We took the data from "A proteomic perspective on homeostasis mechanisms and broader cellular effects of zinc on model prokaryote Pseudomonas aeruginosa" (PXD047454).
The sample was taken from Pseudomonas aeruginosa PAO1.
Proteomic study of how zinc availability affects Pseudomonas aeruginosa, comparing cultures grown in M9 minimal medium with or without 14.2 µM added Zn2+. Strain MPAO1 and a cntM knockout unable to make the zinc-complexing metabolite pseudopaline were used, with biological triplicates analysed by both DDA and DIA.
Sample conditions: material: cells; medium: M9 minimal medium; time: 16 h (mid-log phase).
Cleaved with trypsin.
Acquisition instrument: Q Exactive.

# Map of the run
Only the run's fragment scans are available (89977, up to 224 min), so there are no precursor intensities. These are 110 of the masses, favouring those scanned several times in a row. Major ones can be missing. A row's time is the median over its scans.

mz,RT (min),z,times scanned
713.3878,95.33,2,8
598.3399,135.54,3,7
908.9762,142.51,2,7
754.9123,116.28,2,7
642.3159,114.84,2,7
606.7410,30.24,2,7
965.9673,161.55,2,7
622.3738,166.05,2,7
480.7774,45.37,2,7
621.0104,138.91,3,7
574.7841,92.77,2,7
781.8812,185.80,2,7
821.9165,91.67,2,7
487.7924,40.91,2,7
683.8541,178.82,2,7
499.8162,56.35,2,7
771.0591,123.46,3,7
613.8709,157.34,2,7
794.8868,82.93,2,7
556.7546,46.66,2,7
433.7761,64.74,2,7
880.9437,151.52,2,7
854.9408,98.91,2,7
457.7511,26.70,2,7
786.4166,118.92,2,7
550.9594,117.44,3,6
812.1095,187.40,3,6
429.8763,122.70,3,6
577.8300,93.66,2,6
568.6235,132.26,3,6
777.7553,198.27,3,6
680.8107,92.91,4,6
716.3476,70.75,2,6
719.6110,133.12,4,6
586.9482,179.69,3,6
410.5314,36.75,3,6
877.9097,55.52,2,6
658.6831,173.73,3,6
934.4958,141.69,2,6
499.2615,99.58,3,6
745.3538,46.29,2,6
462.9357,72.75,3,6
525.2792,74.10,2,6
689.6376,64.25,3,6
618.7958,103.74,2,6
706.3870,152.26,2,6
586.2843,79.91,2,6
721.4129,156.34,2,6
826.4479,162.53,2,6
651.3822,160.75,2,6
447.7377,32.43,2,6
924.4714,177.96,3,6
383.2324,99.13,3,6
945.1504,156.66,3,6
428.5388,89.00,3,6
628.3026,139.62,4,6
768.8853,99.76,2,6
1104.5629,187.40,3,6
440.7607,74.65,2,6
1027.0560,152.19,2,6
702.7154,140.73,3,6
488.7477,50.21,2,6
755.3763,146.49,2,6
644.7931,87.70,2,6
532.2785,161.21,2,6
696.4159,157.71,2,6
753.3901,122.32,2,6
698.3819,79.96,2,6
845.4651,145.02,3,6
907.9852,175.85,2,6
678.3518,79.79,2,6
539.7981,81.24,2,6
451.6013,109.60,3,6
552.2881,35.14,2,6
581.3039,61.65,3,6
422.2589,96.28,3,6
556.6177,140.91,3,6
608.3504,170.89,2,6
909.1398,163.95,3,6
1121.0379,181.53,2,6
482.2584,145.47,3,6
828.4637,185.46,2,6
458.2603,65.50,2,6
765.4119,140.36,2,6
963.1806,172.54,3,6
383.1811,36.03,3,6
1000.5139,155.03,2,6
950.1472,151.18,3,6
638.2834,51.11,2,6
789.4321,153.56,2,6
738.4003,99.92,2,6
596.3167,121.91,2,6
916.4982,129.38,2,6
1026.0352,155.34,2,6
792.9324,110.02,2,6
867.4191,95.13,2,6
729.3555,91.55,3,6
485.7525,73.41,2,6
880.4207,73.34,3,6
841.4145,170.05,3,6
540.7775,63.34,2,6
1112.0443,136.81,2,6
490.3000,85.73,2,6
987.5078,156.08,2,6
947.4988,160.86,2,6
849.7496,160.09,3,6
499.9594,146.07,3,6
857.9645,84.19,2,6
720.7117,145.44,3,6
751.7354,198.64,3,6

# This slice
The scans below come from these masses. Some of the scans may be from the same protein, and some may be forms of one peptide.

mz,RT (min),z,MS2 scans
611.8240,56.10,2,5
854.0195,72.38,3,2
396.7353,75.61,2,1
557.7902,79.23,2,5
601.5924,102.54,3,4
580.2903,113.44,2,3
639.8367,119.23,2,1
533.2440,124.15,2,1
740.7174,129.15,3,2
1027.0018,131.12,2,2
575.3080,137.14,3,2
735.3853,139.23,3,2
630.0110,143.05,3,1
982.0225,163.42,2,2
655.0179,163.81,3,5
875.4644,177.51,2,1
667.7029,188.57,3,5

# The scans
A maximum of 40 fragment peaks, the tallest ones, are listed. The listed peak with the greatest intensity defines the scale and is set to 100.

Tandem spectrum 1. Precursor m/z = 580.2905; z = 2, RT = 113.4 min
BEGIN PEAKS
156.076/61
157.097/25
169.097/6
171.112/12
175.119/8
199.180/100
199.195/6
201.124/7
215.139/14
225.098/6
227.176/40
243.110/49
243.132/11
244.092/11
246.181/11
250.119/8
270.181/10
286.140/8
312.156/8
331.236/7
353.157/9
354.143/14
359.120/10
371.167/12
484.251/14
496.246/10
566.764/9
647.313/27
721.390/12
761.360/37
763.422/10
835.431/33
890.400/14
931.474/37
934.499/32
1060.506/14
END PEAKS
Leading candidate: VGLENYLQSH, 99%
Peak identities: y1 = 156.076 | y2 = 243.110 | y6 = 761.360 | y5 = 647.313 | b2 = 157.097 | y7 = 890.400 | y9 = 1060.506 | y4 = 484.251 | internal LE-CO = 215.139 | y3-NH3 = 354.143 | internal GL = 171.112 | y3 = 371.167 | internal LE = 243.132 | internal EN = 244.092 | b3 = 270.181 | b5-NH3 = 496.246 | y3-H2O = 353.157 | y2-H2O = 225.098

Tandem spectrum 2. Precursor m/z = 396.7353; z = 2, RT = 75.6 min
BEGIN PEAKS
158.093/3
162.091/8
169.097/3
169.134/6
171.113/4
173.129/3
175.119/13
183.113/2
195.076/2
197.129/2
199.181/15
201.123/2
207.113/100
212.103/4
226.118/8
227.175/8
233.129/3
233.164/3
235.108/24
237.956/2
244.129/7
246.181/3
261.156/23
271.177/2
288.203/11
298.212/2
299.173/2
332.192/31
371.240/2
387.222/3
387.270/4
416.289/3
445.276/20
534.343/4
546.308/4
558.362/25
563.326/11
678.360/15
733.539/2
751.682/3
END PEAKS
Leading candidate: SFLIANK, 95%
Peak identities: a2 = 207.113 | y3 = 332.192 | y5 = 558.362 | b2 = 235.108 | y2 = 261.156 | y4 = 445.276 | internal LI-CO = 199.181 | internal LI = 227.175 | y2-NH3 = 244.129 | internal LIA = 298.212 | internal IAN = 299.173

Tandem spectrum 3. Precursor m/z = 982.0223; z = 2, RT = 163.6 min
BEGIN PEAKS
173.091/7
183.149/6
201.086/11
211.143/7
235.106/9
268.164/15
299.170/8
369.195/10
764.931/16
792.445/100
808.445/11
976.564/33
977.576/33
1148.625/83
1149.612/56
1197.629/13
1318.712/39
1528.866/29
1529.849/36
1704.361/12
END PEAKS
Leading candidate: AEFSPLGLGDALPIAAAHGR, 90%
Peak identities: y8 = 792.445 | y12 = 1148.625 | y14 = 1318.712 | y10 iso1 = 977.576 | y10 = 976.564 | y16 = 1528.866 | y16^2+ = 764.931 | internal PLG = 268.164 | y17^2+ = 808.445 | b2 = 201.086 | y3 = 369.195 | internal FS = 235.106 | internal PL = 211.143 | a2 = 173.091 | internal PL-CO = 183.149

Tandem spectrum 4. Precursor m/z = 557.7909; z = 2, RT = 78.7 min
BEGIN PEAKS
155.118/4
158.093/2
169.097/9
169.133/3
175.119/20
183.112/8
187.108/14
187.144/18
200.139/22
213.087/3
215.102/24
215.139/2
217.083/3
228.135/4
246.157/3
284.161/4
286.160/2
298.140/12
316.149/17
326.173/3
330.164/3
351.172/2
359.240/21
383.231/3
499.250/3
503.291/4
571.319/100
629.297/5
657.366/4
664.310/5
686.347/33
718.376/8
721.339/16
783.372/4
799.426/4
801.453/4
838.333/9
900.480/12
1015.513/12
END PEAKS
Leading candidate: VDTIDPDLAR, 99%
Peak identities: y5 = 571.319 | y6 = 686.347 | b2 = 215.102 | y3 = 359.240 | y1 = 175.119 | internal TI-CO = 187.144 | b3 = 316.149 | a2 = 187.108 | y8 = 900.480 | b3-H2O = 298.140 | y9 = 1015.513 | y7 = 799.426 | internal DP = 213.087 | y9-H2O^2+ = 499.250 | y2 = 246.157 | internal IDP = 326.173 | internal DTI = 330.164 | internal DT = 217.083 | y5^2+ = 286.160 | internal TI = 215.139 | y1-NH3 = 158.093

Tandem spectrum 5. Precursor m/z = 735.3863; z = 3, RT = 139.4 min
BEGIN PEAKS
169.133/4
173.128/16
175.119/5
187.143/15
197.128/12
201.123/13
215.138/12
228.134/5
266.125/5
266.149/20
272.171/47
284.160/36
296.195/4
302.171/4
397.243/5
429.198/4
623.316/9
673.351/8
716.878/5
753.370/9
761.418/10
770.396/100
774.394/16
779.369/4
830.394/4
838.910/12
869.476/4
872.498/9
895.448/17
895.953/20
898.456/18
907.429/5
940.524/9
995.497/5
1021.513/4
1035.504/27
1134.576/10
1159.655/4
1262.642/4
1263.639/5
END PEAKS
Leading candidate: LTSILEDAVQVHQPPMVNGR, 99%
Peak identities: y7 = 770.396 | b3-H2O = 284.160 | y9 = 1035.504 | y16^2+ iso1 = 895.953 | y8 = 898.456 | y16^2+ = 895.448 | internal SI-CO = 173.128 | y14^2+ = 774.394 | a2 = 187.143 | internal SI = 201.123 | b2-H2O = 197.128 | y15^2+ = 838.910 | b2 = 215.138 | y10 = 1134.576 | y11-NH3^2+ = 623.316 | y7-NH3 = 753.370 | y6 = 673.351 | y1 = 175.119 | internal VQ = 228.134 | b4-H2O = 397.243 | internal HQ = 266.125 | y13^2+ = 716.878 | y11 iso1 = 1263.639 | y18^2+ = 995.497 | internal LEDA = 429.198 | y11 = 1262.642 | b3 = 302.171 | y15-NH3^2+ = 830.394

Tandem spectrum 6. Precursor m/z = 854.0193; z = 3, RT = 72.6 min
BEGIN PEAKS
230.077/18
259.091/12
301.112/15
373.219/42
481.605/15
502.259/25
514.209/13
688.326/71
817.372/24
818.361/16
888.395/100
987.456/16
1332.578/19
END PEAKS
Leading candidate: DNAEEEGEGEPASEEVAEGEEPTR, 90%
Peak identities: y8 = 888.395 | y6 = 688.326 | y3 = 373.219 | y4 = 502.259 | y7 = 817.372 | y12 = 1332.578 | b2 = 230.077 | y9 = 987.456 | b3 = 301.112 | internal PASEE = 514.209 | internal EE = 259.091

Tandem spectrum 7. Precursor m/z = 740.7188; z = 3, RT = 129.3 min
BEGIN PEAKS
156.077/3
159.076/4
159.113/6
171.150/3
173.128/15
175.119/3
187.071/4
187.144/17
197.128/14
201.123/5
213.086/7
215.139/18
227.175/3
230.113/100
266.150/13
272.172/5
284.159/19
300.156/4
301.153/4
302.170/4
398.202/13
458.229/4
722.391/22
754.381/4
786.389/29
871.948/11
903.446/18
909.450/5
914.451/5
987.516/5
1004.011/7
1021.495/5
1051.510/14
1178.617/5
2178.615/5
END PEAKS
Against scan 5, this peptide measures about 16.00 Da heavier. The peaks in common include scan 5's b2, b3 and y1. Moved by the same mass, divided by the ion's charge: that scan's y7 to 786.389, y8 to 914.451, y9 to 1051.510, y16^2+ to 903.446.
Leading candidate: LTSILEDAVQVHQPPM[+15.9949]VNGR, 90%
Peak identities: y7 = 786.389 | y7-CH4SO = 722.391 | b3-H2O = 284.159 | b2 = 215.139 | y16^2+ = 903.446 | a2 = 187.144 | b2-H2O = 197.128 | y9 = 1051.510 | y8 = 914.451 | y9-CH4SO = 987.516 | b3 = 302.170 | y1 = 175.119

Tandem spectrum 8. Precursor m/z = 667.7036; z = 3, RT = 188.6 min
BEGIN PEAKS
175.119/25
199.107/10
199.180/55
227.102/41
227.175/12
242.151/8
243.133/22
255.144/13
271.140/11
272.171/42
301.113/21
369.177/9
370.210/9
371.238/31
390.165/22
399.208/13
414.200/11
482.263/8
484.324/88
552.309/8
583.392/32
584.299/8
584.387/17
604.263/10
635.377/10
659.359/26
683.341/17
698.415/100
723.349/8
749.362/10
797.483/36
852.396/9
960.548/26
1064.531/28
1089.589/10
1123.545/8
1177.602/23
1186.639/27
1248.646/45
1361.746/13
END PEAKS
Leading candidate: ILGNELIAINQYFLHSR, 98%
Peak identities: a2 = 199.180 | y10 = 1248.646 | y8 = 1064.531 | y5 = 659.359 | y1 = 175.119 | y9 = 1177.602 | internal GNE = 301.113 | y11 = 1361.746 | y3 = 399.208 | b2 = 227.175 | internal LGNE = 414.200
Likely co-fragmented peptide: AAVGALISMPEYVDVIVPR, 3+, precursor 667.37. Ions: b3 = 242.151 | y2 = 272.171 | b5 = 370.210 | y3 = 371.238 | y4 = 484.324 | y5 = 583.392 | y6 = 698.415 | y7 = 797.483 | y8 = 960.548 | y9 = 1089.589 | y10 = 1186.639

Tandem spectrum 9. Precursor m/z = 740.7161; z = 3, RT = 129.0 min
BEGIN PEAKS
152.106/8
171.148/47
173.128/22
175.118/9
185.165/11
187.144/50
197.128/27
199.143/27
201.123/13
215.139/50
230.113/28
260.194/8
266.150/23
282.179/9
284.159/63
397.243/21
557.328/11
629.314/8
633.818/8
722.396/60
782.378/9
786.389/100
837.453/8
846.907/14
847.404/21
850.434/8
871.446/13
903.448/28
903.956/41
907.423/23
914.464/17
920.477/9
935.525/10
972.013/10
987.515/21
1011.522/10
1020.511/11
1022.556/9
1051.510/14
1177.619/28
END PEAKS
The same precursor as scan 7 and at about the same time. Recurring here: that scan's b2, y1, y7, y9 and y16^2+.
Leading candidate: LTSILEDAVQVHQPPM[+15.9949]VNGR, 90%
Peak identities: y7 = 786.389 | b3-H2O = 284.159 | y7-CH4SO = 722.396 | a2 = 187.144 | b2 = 215.139 | y16^2+ iso1 = 903.956 | y16^2+ = 903.448 | b2-H2O = 197.128 | internal SI-CO = 173.128 | y9-CH4SO = 987.515 | y15^2+ iso1 = 847.404 | b4-H2O = 397.243 | y15^2+ = 846.907 | y9 = 1051.510 | internal SI = 201.123 | y16-CH4SO^2+ = 871.446 | y14^2+ = 782.378 | y1 = 175.118

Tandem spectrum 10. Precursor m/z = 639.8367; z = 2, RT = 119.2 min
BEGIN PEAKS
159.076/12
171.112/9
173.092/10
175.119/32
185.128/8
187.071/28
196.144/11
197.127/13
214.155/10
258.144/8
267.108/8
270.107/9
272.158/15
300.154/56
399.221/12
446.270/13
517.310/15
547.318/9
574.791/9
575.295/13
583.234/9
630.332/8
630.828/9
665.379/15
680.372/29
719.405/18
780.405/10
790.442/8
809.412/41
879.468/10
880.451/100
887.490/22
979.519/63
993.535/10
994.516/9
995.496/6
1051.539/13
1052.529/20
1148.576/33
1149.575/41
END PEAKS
Leading candidate: DAIVAEYAGLTR, 99%
Peak identities: y8 = 880.451 | y9 = 979.519 | b3 = 300.154 | y7 = 809.412 | y1 = 175.119 | y6 = 680.372 | b2 = 187.071 | y5 = 517.310 | a3 = 272.158 | y4 = 446.270 | a2 = 159.076 | b4 = 399.221 | internal VA = 171.112 | precursor-H2O^2+ = 630.828 | internal AI = 185.128
Likely co-fragmented peptide: KPGDVDMVIFR, 2+, precursor 638.84. Ions: y5 = 665.379 | y6 = 780.405 | y7 = 879.468 | y10 = 1148.576

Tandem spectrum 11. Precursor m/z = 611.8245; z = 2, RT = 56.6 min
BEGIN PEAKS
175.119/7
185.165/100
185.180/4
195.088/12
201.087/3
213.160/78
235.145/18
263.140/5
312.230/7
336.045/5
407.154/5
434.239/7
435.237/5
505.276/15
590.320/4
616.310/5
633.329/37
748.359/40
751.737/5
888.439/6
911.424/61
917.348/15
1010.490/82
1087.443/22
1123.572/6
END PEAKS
Leading candidate: VIVYDQAGTTR, 99%
Peak identities: a2 = 185.165 | y9 = 1010.490 | b2 = 213.160 | y8 = 911.424 | y7 = 748.359 | y6 = 633.329 | internal VY-CO = 235.145 | y5 = 505.276 | y4 = 434.239 | y1 = 175.119 | b3 = 312.230 | y10 = 1123.572 | internal YDQ = 407.154 | y6-NH3 = 616.310 | internal VY = 263.140 | b5 = 590.320

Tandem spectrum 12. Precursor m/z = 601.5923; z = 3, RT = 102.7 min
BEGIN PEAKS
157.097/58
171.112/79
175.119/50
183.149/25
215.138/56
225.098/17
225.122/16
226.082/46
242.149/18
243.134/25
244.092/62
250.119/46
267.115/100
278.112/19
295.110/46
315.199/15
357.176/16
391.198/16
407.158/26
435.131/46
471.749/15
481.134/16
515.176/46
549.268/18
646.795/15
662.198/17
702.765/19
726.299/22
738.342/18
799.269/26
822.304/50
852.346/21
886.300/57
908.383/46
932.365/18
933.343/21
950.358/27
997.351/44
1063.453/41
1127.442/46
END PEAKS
Compared with scan 1, the neutral mass is about 643.19 Da heavier. Shared peaks include that scan's b2. Moved by the same mass: scan 1's y1 to 799.269 (y6 here), y2 to 886.300 (y7 here), y4 to 1127.442 (y9 here).
Leading candidate: VGLENYLQSHM[+15.9949]HEDD, 99%
Peak identities: b2 = 157.097 | y7 = 886.300 | y7-CH4SO = 822.304 | y9 = 1127.442 | y4 = 515.176 | y8-NH3 = 997.351 | y8-CH4SO = 950.358 | internal ENY = 407.158 | y6 = 799.269 | y14^2+ = 852.346 | y11^2+ = 702.765 | y5 = 662.198 | internal LEN = 357.176 | internal NYL = 391.198

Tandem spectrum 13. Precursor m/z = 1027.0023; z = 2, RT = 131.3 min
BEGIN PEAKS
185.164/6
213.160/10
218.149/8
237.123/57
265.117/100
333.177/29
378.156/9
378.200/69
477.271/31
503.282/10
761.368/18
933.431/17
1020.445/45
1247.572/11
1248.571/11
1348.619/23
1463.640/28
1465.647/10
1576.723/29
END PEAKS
Leading candidate: TYIVIDTGGISGDEEGIDAK, 99%
Peak identities: b2 = 265.117 | b3 = 378.200 | a2 = 237.123 | y10 = 1020.445 | b4 = 477.271 | y3 = 333.177 | y16 = 1576.723 | y15 = 1463.640 | y14 = 1348.619 | y7 = 761.368 | y13 iso1 = 1248.571 | y13 = 1247.572 | internal IV = 213.160 | y5 = 503.282 | y2 = 218.149 | internal IV-CO = 185.164

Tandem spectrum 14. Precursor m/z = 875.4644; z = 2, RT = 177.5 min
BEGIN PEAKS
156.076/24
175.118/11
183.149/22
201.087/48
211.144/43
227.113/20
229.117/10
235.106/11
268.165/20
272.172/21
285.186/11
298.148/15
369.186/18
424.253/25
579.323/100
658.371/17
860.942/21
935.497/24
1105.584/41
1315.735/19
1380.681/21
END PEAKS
Against scan 3, this peptide measures about 213.12 Da lighter. Shared peaks include scan 3's b2. Shifted by that mass: scan 3's y3 to 156.076 (y1 here), y8 to 579.323 (y6 here), y12 to 935.497 (y10 here), y14 to 1105.584 (y12 here), y16 to 1315.735 (y14 here).
Leading candidate: AEFSPLGLGDALPIAAAH, 99%
Peak identities: y6 = 579.323 | b2 = 201.087 | internal PL = 211.144 | y12 = 1105.584 | internal PIAAA = 424.253 | y1 = 156.076 | y10 = 935.497 | internal PL-CO = 183.149 | y2 = 227.113 | internal PLG = 268.165 | y14 = 1315.735 | y4 = 369.186 | y14^2+ = 658.371 | y3 = 298.148 | internal FS = 235.106

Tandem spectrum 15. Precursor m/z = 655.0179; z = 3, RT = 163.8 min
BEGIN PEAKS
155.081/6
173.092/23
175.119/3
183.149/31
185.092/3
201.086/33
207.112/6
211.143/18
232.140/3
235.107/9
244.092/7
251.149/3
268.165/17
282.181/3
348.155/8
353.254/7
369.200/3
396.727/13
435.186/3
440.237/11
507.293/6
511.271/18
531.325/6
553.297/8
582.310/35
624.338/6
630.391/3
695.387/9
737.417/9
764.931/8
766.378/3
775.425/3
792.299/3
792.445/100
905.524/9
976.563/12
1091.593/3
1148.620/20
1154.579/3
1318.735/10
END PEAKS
Same neutral mass as scan 3, in a different charge state and at about the same time. Recurring here: that scan's b2, y3, y8, y10, y12, y14 and y16^2+.
Leading candidate: AEFSPLGLGDALPIAAAHGR, 99%
Peak identities: y8 = 792.445 | y6 = 582.310 | b2 = 201.086 | internal PL-CO = 183.149 | a2 = 173.092 | y12 = 1148.620 | internal PL = 211.143 | y5 = 511.271 | internal PLG = 268.165 | y8^2+ = 396.727 | y10 = 976.563 | y4 = 440.237 | y14 = 1318.735 | y7 = 695.387 | internal FS = 235.107 | y9 = 905.524 | internal PLGLGD = 553.297 | b3 = 348.155 | y16^2+ = 764.931 | internal GDA = 244.092 | internal FS-CO = 207.112 | y3 = 369.200 | y1 = 175.119 | internal ALP = 282.181 | y2 = 232.140 | y11 = 1091.593 | b4 = 435.186 | internal SP = 185.092 | y8-NH3 = 775.425

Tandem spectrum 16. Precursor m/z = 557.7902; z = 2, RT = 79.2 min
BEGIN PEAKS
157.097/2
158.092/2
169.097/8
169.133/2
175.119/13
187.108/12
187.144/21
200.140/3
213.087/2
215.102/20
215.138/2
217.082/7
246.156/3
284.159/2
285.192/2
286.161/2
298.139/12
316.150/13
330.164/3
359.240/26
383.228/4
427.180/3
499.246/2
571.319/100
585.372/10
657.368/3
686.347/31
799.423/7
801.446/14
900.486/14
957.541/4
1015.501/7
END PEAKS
Same precursor as scan 4. Recurring here: scan 4's y2, y3, y5, y5^2+, y6, y7, y8 and y9.
Leading candidate: VDTIDPDLAR, 99%
Peak identities: y5 = 571.319 | y6 = 686.347 | y3 = 359.240 | internal TI-CO = 187.144 | b2 = 215.102 | y8 = 900.486 | b3 = 316.150 | y1 = 175.119 | b3-H2O = 298.139 | a2 = 187.108 | y7 = 799.423 | y9 = 1015.501 | internal DT = 217.082 | y2 = 246.156 | internal DTI = 330.164 | y1-NH3 = 158.092 | internal TI = 215.138 | y9-H2O^2+ = 499.246 | internal DP = 213.087 | y5^2+ = 286.161

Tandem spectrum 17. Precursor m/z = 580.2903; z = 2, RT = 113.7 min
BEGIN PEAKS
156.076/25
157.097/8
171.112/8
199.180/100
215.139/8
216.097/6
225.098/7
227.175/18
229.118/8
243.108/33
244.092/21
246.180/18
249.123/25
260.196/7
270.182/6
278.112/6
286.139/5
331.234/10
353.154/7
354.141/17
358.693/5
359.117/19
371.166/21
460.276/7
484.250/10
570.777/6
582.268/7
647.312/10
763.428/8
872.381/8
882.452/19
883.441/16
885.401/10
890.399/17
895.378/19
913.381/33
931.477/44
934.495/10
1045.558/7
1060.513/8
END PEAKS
The same precursor as scan 1 and at about the same time. Recurring here: scan 1's b3, y1, y2, y3, y4, y5, y7 and y9.
Leading candidate: VGLENYLQSH, 99%
Peak identities: y2 = 243.108 | y1 = 156.076 | y3 = 371.166 | y7 = 890.399 | y3-NH3 = 354.141 | y4 = 484.250 | y5 = 647.312 | y7-H2O = 872.381 | b2 = 157.097 | y9 = 1060.513 | y3-H2O = 353.154 | y2-H2O = 225.098 | b3 = 270.182

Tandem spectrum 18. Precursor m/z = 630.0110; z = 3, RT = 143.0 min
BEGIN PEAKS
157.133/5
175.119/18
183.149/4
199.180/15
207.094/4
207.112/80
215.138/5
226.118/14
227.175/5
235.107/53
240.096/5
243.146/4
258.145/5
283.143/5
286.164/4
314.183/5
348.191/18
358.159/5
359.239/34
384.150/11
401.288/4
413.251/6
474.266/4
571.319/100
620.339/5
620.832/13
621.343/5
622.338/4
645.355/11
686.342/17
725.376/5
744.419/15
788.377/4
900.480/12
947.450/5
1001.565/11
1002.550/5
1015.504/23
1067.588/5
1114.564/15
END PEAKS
Compared with scan 4, the neutral mass is about 773.44 Da heavier. The peaks in common include that scan's y1, y3, y5, y5^2+, y6, y8 and y9.
Leading candidate: SFLIANKVDTIDPDLAR, 99%
Peak identities: y5 = 571.319 | a2 = 207.112 | b2 = 235.107 | y3 = 359.239 | y9 = 1015.504 | y1 = 175.119 | b3 = 348.191 | y6 = 686.342 | internal LI-CO = 199.180 | y10 = 1114.564 | y8 = 900.480 | internal ANKV = 413.251 | internal LI = 227.175 | internal TI = 215.138 | internal ANK = 314.183 | y4 = 474.266 | internal NK = 243.146 | y5^2+ = 286.164

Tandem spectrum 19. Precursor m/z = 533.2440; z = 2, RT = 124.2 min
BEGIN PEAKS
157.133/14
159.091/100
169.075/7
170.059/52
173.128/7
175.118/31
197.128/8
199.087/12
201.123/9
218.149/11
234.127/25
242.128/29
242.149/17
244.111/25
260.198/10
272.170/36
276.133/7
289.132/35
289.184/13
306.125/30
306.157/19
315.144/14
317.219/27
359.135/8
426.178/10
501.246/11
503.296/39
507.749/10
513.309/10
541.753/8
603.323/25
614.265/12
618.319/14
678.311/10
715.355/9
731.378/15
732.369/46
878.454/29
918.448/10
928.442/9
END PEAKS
Leading candidate: M[+15.9949]WNDWGLK, 99%
Peak identities: immonium W = 159.091 | y6 = 732.369 | y4 = 503.296 | a2 = 306.125 | y3 = 317.219 | y5 = 618.319 | precursor-CH4SO^2+ = 501.246 | y7 = 918.448 | y2 = 260.198 | internal DWG = 359.135

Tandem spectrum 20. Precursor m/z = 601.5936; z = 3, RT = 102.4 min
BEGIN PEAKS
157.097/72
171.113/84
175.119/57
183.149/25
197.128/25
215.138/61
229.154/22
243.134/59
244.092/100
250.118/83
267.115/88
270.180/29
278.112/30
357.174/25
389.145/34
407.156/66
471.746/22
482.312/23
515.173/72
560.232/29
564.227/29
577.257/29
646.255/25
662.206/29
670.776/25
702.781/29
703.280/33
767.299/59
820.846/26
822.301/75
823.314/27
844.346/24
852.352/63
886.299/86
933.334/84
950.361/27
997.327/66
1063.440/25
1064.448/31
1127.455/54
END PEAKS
The same precursor as scan 12 and at about the same time. Recurring here: that scan's b2, y4, y5, y7, y9, y11^2+ and y14^2+.
Leading candidate: VGLENYLQSHM[+15.9949]HEDD, 99%
Peak identities: y7 = 886.299 | y7-CH4SO = 822.301 | y4 = 515.173 | b2 = 157.097 | internal ENY = 407.156 | y8-NH3 = 997.327 | y14^2+ = 852.352 | y12^2+ = 767.299 | y9 = 1127.455 | internal ENY-H2O = 389.145 | y11^2+ iso1 = 703.280 | y9-CH4SO iso1 = 1064.448 | b3 = 270.180 | y11^2+ = 702.781 | y9^2+ = 564.227 | y5 = 662.206 | y8-CH4SO = 950.361 | y11-CH4SO^2+ = 670.776 | y9-CH4SO = 1063.440 | internal LEN = 357.174

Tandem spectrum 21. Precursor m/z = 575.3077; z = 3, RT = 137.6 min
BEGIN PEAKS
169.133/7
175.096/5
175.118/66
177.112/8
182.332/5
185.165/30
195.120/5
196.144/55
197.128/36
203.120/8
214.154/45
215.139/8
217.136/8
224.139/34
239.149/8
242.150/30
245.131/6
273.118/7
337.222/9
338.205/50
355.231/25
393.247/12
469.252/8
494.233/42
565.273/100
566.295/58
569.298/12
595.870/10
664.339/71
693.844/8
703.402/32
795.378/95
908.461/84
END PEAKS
Leading candidate: no peptide assigned
Seems to contain ions of: QLLMVAGFDR, 2+, precursor 575.31. Ions: y1 = 175.118 | b2 = 242.150 | b3 = 355.231 | y4 = 494.233 | y5 = 565.273 | y6 = 664.339 | y7 = 795.378 | y8 = 908.461

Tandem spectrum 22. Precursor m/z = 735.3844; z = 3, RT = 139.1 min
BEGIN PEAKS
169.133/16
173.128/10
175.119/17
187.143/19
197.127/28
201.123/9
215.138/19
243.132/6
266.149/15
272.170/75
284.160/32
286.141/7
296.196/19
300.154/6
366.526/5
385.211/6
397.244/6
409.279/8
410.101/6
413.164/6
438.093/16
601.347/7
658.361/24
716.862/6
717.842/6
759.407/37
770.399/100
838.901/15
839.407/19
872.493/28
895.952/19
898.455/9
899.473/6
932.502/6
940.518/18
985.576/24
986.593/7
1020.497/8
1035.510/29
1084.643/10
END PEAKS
The same precursor as scan 5 and at about the same time. The peaks in common include scan 5's b2, y1, y7, y8, y9 and y15^2+.
Leading candidate: LTSILEDAVQVHQPPMVNGR, 90%
Peak identities: y7 = 770.399 | b3-H2O = 284.160 | y9 = 1035.510 | b2-H2O = 197.127 | y15^2+ iso1 = 839.407 | b2 = 215.138 | a2 = 187.143 | y1 = 175.119 | y15^2+ = 838.901 | y8 = 898.455 | internal DAV = 286.141 | b4-H2O = 397.244

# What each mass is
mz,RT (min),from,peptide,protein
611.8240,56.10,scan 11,VIVYDQAGTTR,der
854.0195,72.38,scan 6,DNAEEEGEGEPASEEVAEGEEPTR,der
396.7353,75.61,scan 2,SFLIANK,der
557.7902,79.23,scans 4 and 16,VDTIDPDLAR,der
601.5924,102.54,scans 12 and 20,VGLENYLQSHM[+15.9949]HEDD,bfrB
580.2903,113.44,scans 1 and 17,VGLENYLQSH,bfrB
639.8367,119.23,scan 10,DAIVAEYAGLTR,der
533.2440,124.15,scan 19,M[+15.9949]WNDWGLK,bfrB
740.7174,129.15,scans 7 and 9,LTSILEDAVQVHQPPM[+15.9949]VNGR,der
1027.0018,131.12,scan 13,TYIVIDTGGISGDEEGIDAK,der
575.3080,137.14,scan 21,unassigned,-
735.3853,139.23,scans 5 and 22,LTSILEDAVQVHQPPMVNGR,der
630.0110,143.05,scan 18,SFLIANKVDTIDPDLAR,der
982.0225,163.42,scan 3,AEFSPLGLGDALPIAAAHGR,der
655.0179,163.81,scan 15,AEFSPLGLGDALPIAAAHGR,der
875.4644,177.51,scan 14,AEFSPLGLGDALPIAAAH,der
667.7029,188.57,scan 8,ILGNELIAINQYFLHSR,bfrB

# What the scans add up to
- Scans 1, 8, 12, 17, 19 and 20: 4 peptides of Bacterioferritin BfrB (bfrB, Q9HY79). These scans cover residues 14-38 and 144-158 of its 158 residues.
- Scans 2, 3, 4, 5, 6, 7, 9, 10, 11, 13, 14, 15, 16, 18 and 22: 10 peptides of GTPase Der (der, Q9HXJ8). These scans cover residues 27-38, 51-70, 113-149, 165-188, 223-233 and 379-398 of its 493 residues.